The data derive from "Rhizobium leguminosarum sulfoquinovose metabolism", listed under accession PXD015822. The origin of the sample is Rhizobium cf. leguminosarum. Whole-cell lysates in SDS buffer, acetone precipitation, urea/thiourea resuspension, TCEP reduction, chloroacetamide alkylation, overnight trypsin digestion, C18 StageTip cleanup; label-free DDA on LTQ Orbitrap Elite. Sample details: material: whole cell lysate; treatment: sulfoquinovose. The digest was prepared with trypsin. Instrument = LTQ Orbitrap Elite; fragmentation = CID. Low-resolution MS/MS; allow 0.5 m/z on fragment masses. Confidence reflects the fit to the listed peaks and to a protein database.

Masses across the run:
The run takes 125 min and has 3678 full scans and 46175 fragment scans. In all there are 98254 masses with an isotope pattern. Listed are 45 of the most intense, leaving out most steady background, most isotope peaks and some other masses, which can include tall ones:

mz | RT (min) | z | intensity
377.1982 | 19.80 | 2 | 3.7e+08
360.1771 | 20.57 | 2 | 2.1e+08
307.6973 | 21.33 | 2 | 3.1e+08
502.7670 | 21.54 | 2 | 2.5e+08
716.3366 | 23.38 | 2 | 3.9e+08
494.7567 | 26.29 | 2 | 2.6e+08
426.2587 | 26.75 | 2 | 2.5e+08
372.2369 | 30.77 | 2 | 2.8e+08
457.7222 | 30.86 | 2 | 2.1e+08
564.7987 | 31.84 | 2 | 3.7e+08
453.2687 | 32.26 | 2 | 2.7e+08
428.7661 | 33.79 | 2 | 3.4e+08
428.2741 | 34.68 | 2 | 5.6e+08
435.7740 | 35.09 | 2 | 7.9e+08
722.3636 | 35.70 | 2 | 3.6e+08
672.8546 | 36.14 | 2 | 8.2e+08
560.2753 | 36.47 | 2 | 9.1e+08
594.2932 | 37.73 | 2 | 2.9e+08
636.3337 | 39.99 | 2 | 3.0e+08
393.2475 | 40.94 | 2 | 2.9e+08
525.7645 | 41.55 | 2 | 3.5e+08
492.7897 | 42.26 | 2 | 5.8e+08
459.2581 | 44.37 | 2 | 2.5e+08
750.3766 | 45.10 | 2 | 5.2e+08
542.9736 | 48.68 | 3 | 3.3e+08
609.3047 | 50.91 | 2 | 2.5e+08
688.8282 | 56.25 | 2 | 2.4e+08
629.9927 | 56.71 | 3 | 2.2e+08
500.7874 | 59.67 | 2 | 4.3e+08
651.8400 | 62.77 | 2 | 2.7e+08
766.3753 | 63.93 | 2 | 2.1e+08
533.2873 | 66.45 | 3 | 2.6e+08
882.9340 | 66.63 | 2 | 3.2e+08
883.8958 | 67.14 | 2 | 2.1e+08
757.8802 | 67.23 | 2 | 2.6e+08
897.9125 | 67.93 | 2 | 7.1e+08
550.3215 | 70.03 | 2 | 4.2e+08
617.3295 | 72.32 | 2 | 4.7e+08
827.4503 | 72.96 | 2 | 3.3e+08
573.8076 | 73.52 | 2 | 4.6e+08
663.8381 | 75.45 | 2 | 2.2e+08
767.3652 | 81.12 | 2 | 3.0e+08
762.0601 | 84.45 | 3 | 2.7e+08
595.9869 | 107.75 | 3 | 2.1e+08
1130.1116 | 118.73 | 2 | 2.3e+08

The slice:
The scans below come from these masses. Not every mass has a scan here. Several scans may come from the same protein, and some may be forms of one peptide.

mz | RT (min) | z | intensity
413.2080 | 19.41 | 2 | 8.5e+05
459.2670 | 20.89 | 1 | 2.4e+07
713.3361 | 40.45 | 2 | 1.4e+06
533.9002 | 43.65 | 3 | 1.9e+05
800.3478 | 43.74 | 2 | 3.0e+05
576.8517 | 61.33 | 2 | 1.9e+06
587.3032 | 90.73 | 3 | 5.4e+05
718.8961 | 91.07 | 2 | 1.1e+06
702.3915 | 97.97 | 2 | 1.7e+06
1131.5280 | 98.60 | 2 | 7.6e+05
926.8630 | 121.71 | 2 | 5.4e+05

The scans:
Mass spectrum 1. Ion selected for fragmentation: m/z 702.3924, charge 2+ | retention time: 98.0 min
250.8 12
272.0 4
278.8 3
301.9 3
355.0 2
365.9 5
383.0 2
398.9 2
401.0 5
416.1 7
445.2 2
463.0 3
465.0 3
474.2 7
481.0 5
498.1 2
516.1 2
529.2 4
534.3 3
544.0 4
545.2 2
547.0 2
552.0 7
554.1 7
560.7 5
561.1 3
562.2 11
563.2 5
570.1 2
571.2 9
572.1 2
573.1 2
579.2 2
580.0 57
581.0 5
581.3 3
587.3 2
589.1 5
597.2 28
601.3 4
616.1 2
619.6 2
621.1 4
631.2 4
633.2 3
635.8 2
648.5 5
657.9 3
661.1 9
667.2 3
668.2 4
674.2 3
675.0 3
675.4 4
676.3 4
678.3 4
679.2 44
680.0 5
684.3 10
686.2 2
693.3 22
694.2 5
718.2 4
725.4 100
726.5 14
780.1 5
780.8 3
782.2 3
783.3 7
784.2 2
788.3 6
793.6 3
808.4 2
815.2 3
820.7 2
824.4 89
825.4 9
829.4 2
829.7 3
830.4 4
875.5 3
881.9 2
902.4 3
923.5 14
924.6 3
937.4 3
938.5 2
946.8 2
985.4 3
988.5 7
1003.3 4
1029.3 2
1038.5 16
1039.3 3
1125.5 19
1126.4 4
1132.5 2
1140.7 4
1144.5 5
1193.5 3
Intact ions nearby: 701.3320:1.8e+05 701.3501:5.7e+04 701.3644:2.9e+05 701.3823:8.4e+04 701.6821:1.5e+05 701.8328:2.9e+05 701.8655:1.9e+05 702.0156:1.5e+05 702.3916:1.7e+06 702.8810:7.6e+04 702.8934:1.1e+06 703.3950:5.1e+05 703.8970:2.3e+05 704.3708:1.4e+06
Fragment assignments: y(4) (416.1) | y(5) (529.2) | y(7) (725.4) | y(8) (824.4) | y(9) (923.5) | y(10) (1038.5) | y(11) (1125.5) | b(3) (365.9) | b(4) (481.0) | b(5) (580.0) | b(6) (679.2) | b(9) (988.5) | b(11) (1144.5) | b(4)-H2O (463.0) | b(5)-H2O (562.2) | b(6)-H2O (661.1) | a(2) (250.8) | parent-H2O++ (693.3) | b(5) isotope (581.0) | b(6) isotope (680.0) | y(7) isotope (726.5) | y(8) isotope (825.4) | y(9) isotope (924.6)
Possible sequences:
1) DYSDVVPVIGVLK (99%)

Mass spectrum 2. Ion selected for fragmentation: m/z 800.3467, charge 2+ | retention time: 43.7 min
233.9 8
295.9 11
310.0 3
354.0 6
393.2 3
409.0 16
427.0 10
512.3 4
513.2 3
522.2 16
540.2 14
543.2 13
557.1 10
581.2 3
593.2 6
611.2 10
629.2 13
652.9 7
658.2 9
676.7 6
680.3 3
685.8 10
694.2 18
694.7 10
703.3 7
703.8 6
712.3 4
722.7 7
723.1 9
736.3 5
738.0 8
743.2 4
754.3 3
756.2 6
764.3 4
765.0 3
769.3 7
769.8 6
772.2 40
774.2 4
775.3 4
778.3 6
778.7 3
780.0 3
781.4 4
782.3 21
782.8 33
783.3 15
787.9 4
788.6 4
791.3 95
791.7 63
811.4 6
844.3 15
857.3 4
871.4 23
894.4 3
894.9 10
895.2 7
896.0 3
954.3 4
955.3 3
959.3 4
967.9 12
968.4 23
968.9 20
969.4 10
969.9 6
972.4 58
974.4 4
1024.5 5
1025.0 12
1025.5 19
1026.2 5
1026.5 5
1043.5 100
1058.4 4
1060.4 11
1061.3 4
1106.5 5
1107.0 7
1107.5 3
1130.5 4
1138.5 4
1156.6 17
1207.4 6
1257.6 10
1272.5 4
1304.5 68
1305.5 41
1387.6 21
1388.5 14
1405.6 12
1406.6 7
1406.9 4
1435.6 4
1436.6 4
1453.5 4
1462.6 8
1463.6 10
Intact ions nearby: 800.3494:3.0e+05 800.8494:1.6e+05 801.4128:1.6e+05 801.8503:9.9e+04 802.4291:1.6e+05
Fragment assignments: y(4) (557.1) | y(5) (743.2) | y(6) (844.3) | y(8) (1060.4) | y(10) (1304.5) | y(10)++ (652.9) | y(11) (1405.6) | y(11)++ (703.3) | y(12) (1462.6) | b(4) (393.2) | b(7) (756.2) | b(8) (857.3) | b(9) (1043.5) | b(10) (1130.5) | b(12) (1453.5) | y(11)-H2O (1387.6) | b(9)-H2O (1025.5) | b(11)-H2O (1272.5) | b(12)-H2O (1435.6) | a(5) (512.3) | b(5)-H2O or b(9)++ (522.2) | b(5) or y(4)-NH3 (540.2) | parent-H2O++ (791.3) | y(8) isotope (1061.3) | y(10) isotope (1305.5) | y(11)-H2O isotope (1388.5) | y(11) isotope (1406.6) | b(12)-H2O isotope (1436.6)
Possible sequences:
1) HGTPFSETWSC[Carbamidomethyl]YK (99%)

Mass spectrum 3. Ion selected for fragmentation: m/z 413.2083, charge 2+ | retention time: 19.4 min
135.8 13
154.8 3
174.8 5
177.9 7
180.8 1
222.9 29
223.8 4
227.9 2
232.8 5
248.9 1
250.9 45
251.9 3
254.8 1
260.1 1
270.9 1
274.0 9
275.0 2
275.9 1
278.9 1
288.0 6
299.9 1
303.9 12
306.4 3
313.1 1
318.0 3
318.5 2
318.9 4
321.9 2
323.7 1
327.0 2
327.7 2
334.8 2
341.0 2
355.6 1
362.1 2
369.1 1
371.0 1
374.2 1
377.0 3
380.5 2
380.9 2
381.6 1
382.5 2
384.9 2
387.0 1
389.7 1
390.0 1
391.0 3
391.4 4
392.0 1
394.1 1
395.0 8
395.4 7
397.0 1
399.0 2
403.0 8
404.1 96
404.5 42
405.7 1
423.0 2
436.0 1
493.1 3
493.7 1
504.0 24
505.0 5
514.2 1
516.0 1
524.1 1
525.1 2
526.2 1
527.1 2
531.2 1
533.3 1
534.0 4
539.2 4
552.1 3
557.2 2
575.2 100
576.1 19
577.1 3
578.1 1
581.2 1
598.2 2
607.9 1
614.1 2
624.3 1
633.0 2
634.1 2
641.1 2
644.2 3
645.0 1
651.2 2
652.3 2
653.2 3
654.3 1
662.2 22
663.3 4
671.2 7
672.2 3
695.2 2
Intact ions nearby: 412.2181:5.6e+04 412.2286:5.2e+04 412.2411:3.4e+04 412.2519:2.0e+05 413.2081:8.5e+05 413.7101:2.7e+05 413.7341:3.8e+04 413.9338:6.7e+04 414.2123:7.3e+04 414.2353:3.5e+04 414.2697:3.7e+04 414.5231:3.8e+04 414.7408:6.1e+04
Fragment assignments: y(2) (274.0) | y(3) (403.0) | y(4) (504.0) | y(5) (575.2) | y(5)++ (288.0) | y(6) (662.2) | b(2) (250.9) | b(3) (321.9) | b(4) (423.0) | b(5) (552.1) | y(6)-H2O (644.2) | b(2)-H2O (232.8) | b(3)-H2O (303.9) | b(5)-H2O (534.0) | a(2) (222.9) | a(4) (395.0) | parent-H2O++ (404.1) | y(4) isotope (505.0) | y(5) isotope (576.1) | y(6) isotope (663.3)
Possible sequences:
1) YSATEVR (99%)

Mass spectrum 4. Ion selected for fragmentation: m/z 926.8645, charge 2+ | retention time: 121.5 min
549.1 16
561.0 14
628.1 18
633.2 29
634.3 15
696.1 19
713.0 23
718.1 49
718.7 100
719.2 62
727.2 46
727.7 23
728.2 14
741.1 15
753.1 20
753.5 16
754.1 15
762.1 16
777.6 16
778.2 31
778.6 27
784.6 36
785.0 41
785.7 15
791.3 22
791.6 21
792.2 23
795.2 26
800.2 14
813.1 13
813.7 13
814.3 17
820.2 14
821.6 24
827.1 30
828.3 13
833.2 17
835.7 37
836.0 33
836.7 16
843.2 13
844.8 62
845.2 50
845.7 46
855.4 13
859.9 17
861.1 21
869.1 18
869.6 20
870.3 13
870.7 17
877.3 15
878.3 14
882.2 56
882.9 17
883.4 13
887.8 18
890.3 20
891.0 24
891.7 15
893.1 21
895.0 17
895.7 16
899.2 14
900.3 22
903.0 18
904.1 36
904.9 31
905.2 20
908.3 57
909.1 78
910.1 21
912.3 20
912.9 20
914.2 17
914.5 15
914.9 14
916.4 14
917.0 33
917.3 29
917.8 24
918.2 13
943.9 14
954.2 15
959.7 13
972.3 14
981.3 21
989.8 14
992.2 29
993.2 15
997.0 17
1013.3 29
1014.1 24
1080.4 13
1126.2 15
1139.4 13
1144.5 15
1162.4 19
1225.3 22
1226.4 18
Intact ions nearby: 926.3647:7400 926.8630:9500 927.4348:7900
Fragment assignments: none made
Possible sequences: no confident match

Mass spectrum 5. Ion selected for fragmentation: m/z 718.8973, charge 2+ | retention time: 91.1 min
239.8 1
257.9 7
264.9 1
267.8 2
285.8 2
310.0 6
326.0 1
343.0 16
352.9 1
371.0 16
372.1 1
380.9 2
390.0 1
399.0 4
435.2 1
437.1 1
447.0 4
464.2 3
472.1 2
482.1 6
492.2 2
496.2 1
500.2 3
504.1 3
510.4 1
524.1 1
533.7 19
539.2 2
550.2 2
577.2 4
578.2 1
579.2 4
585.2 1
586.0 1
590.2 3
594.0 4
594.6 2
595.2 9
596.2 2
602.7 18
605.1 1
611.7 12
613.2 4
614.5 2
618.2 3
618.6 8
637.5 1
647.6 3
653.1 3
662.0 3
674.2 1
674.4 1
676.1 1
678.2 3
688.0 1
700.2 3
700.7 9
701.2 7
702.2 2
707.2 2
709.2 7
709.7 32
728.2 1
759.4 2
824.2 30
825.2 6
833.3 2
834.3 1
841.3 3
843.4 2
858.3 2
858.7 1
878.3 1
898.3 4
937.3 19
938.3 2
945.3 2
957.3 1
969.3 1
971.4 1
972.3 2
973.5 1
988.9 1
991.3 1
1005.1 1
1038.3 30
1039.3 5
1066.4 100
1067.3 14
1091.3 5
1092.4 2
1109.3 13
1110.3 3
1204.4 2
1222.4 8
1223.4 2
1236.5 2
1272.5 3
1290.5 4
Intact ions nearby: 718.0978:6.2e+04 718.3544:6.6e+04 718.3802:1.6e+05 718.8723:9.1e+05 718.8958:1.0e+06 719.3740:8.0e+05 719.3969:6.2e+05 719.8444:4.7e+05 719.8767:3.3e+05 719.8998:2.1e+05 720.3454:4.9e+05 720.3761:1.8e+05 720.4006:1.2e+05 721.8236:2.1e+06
Fragment assignments: y(5) (579.2) | y(6) (678.2) | y(7) (841.3) | y(8) (898.3) | y(10) (1066.4) | y(10)++ (533.7) | y(11)++ (590.2) | y(12)++ (618.6) | b(3) (257.9) | b(4) (371.0) | b(10) (945.3) | y(7)-NH3 (824.2) | a(4) (343.0) | parent-H2O++ (709.7) | b(4) isotope (372.1) | y(7)-NH3 isotope (825.2) | y(10) isotope (1067.3)
Possible sequences:
1) SLGIPAGYVSGFLR (99%)

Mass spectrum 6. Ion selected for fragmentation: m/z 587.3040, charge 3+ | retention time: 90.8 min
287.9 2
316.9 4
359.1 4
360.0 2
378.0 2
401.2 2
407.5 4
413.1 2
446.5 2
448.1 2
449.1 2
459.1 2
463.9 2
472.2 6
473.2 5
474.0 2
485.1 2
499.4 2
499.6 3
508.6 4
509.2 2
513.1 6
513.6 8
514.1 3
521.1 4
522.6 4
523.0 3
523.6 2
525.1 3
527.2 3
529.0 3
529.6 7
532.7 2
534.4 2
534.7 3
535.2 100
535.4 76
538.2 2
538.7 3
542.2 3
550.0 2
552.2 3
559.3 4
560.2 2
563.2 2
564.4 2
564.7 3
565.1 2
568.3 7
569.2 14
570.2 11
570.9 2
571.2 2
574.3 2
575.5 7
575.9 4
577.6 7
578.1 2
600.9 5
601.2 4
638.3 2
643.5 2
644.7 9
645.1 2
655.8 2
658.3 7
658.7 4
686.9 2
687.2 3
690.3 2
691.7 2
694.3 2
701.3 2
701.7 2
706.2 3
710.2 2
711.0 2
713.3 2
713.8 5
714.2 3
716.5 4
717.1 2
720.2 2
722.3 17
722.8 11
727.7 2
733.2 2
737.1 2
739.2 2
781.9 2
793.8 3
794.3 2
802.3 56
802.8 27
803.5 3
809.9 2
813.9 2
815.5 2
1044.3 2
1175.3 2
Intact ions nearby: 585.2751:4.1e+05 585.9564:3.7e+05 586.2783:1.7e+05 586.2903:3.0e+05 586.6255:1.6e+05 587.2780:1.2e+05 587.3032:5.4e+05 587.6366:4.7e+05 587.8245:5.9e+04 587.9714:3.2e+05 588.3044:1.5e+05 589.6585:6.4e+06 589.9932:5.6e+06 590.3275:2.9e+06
Fragment assignments: y(6) (716.5) | y(10)++ (600.9) | y(12)++ (722.3) | y(13)++ (802.3) | y(13)+++ (535.2) | b(11)++ (644.7) | b(5)-H2O (542.2)
Possible sequences:
1) GVC[Carbamidomethyl]QDFTHVMILALR (99%)

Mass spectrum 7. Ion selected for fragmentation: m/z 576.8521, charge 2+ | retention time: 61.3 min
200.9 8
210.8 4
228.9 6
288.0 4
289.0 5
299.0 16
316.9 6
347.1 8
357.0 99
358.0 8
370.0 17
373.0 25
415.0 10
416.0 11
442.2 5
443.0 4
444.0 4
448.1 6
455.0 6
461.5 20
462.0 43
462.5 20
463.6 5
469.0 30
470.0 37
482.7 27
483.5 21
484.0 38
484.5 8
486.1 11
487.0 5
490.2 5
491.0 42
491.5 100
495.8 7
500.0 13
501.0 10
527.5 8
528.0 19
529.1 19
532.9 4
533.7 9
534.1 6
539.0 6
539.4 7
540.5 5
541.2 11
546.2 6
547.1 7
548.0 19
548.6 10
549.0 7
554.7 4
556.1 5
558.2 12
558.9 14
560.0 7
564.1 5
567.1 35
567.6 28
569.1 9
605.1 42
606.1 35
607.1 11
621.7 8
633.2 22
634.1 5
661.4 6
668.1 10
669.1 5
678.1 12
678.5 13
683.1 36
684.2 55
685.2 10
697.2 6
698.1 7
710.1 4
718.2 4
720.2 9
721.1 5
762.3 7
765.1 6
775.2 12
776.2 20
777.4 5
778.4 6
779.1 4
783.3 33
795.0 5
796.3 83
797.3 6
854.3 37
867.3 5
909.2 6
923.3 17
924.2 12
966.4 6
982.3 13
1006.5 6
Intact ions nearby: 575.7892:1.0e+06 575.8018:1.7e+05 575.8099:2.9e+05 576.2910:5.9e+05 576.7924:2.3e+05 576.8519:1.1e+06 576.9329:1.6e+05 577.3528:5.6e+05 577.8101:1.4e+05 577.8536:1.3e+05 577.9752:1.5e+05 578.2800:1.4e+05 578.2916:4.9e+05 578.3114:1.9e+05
Fragment assignments: y(3) (357.0) | y(4) (470.0) | y(5) (569.1) | y(6) (684.2) | y(7) (783.3) | y(8) (854.3) | y(9) (982.3) | y(9)++ (491.5) | y(10)++ (541.2) | b(3) (299.0) | b(4) (370.0) | b(5) (469.0) | b(7) (683.1) | b(8) (796.3) | b(10) (1006.5) | b(8)-NH3 (779.1) | a(6) (556.1) | parent-H2O++ (567.6) | y(3) isotope (358.0) | y(6) isotope (685.2) | b(8) isotope (797.3)
Possible sequences:
1) AVQAVDVIPLK (99%)

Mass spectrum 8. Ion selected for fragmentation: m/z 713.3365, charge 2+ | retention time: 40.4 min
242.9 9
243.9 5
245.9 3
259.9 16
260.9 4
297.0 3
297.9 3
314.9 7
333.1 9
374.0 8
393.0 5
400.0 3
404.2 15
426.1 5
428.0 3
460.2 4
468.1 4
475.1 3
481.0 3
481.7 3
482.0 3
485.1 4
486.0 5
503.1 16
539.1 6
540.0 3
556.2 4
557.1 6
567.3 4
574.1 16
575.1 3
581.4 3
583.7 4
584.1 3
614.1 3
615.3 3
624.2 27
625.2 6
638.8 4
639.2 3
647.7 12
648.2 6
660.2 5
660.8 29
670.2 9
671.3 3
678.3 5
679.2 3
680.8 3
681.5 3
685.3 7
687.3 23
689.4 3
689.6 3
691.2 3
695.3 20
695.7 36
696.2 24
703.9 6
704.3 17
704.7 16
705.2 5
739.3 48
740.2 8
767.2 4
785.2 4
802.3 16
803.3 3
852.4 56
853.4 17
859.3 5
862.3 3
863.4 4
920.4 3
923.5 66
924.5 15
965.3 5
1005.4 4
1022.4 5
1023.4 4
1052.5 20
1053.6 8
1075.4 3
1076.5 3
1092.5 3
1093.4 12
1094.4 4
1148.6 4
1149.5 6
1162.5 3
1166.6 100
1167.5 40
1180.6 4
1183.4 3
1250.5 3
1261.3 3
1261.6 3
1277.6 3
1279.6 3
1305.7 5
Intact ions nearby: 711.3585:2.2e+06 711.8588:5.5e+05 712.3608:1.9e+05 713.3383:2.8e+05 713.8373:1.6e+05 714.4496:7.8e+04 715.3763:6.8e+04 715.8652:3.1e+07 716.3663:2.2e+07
Fragment assignments: y(3) (333.1) | y(4) (404.2) | y(5) (567.3) | y(6) (624.2) | y(7) (739.3) | y(8) (852.4) | y(9) (923.5) | y(10) (1052.5) | y(11) (1166.6) | y(12)++ (647.7) | b(2) (259.9) | b(3) (374.0) | b(4) (503.1) | b(5) (574.1) | b(6) (687.3) | b(7) (802.3) | b(8) (859.3) | b(9) (1022.4) | b(10) (1093.4) | b(12) (1279.6) | y(11)-H2O (1148.6) | y(11)-NH3 (1149.5) | y(12)-NH3 (1277.6) | b(4)-H2O (485.1) | b(4)-NH3 (486.0) | b(5)-H2O (556.2) | b(5)-NH3 (557.1) | b(6)-NH3 (670.2) | b(7)-NH3 (785.2) | b(9)-NH3 (1005.4) | b(10)-H2O (1075.4) | a(4) (475.1) | parent-H2O++ (704.3) | b(5) isotope (575.1) | y(6) isotope (625.2) | b(6)-NH3 isotope (671.3) | y(7) isotope (740.2) | b(7) isotope (803.3) | y(8) isotope (853.4) | y(9) isotope (924.5) | b(9) isotope (1023.4) | y(10) isotope (1053.6) | b(10) isotope (1094.4) | y(11) isotope (1167.5)
Possible sequences:
1) MQNEALDGYASVK (99%)

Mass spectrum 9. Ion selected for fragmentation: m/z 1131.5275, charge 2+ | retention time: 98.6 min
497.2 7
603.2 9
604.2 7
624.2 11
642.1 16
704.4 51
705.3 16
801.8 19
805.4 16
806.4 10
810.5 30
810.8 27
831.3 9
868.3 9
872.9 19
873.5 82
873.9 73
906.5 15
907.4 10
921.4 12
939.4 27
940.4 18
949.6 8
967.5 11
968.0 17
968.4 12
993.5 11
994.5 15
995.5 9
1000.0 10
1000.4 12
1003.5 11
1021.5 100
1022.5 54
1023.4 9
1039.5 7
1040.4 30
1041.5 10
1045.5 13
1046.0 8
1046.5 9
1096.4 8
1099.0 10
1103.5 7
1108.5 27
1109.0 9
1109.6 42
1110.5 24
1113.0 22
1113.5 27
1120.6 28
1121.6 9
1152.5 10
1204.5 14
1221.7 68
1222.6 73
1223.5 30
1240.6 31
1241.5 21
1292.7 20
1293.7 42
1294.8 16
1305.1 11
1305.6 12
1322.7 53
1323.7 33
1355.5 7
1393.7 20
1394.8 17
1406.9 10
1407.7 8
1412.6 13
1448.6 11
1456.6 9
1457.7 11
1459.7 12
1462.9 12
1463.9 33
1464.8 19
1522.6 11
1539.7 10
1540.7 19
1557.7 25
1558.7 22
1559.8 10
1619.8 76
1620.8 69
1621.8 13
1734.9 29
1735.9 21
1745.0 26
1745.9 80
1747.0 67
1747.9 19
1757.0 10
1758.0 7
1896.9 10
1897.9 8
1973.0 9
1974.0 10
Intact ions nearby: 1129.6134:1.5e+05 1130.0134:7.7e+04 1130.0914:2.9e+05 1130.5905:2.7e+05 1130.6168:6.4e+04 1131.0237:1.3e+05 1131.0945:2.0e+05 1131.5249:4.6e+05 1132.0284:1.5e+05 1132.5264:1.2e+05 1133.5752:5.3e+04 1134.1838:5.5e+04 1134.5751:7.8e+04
Fragment assignments: y(6) (704.4) | y(7) (805.4) | y(8) (906.5) | y(9) (1021.5) | y(10) (1120.6) | y(11) (1221.7) | y(12) (1322.7) | y(13) (1393.7) | y(14) (1522.6) | y(15) (1619.8) | y(15)++ (810.5) | y(16) (1734.9) | y(17) (1897.9) | y(17)++ (949.6) | y(18)++ (1000.0) | b(7) (868.3) | b(8) (939.4) | b(9) (1040.4) | b(11) (1240.6) | b(12) (1355.5) | b(13) (1456.6) | b(14) (1557.7) | b(17) (1896.9) | y(9)-H2O (1003.5) | y(10)-NH3 (1103.5) | y(12)-NH3 (1305.6) | b(5)-H2O (624.2) | b(8)-H2O (921.4) | b(11)-H2O (1222.6) | b(14)-H2O (1539.7) | a(10) (1113.5) | y(6) isotope (705.3) | y(7) isotope (806.4) | y(8) isotope (907.4) | b(8) isotope (940.4) | y(9) isotope (1022.5) | b(9) isotope (1041.5) | y(10) isotope (1121.6) | b(11)-H2O isotope (1223.5) | b(11) isotope (1241.5) | y(12) isotope (1323.7) | y(13) isotope (1394.8) | b(14) isotope (1558.7) | y(15) isotope (1620.8) | y(16) isotope (1735.9)
Possible sequences:
1) DFTYDPEATTVDTTPLEAFK at M+1 (50%)
2) DFTYDPEATTVDTTPIEAFK at M+1 (50%)
I/L variants: identical fragment masses.

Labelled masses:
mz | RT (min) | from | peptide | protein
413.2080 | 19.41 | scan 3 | YSATEVR | queC
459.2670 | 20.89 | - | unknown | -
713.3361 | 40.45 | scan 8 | MQNEALDGYASVK | queC
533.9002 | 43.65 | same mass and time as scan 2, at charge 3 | HGTPFSETWSC[Carbamidomethyl]YK | queC
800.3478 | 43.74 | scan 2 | HGTPFSETWSC[Carbamidomethyl]YK | queC
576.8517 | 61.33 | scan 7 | AVQAVDVIPLK | Transglutaminase family protein (A0AAJ1EF24)
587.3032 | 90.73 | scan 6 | GVC[Carbamidomethyl]QDFTHVMILALR | Transglutaminase family protein (A0AAJ1EF24)
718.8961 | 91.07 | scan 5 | SLGIPAGYVSGFLR | Transglutaminase family protein (A0AAJ1EF24)
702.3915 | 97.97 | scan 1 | DYSDVVPVIGVLK | Transglutaminase family protein (A0AAJ1EF24)
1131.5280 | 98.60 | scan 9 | DFTYDPEATTVDTTPLEAFK at M+1 (I or L uncertain) | Transglutaminase family protein (A0AAJ1EF24)
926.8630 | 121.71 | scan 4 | unknown | -

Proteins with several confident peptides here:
- Scans 1, 5, 6, 7 and 9: 5 peptides of Transglutaminase family protein (HFO42_17075, A0AAJ1EF24, Rhizobium leguminosarum). These scans cover residues 162-181, 185-213, 266-278 and 285-295 of its 295 residues.
- Scans 2, 3 and 8: 3 peptides of 7-cyano-7-deazaguanine synthase (queC, A0A1S9H260, Rhizobium laguerreae). These scans cover residues 143-155, 175-187 and 230-236 of its 236 residues.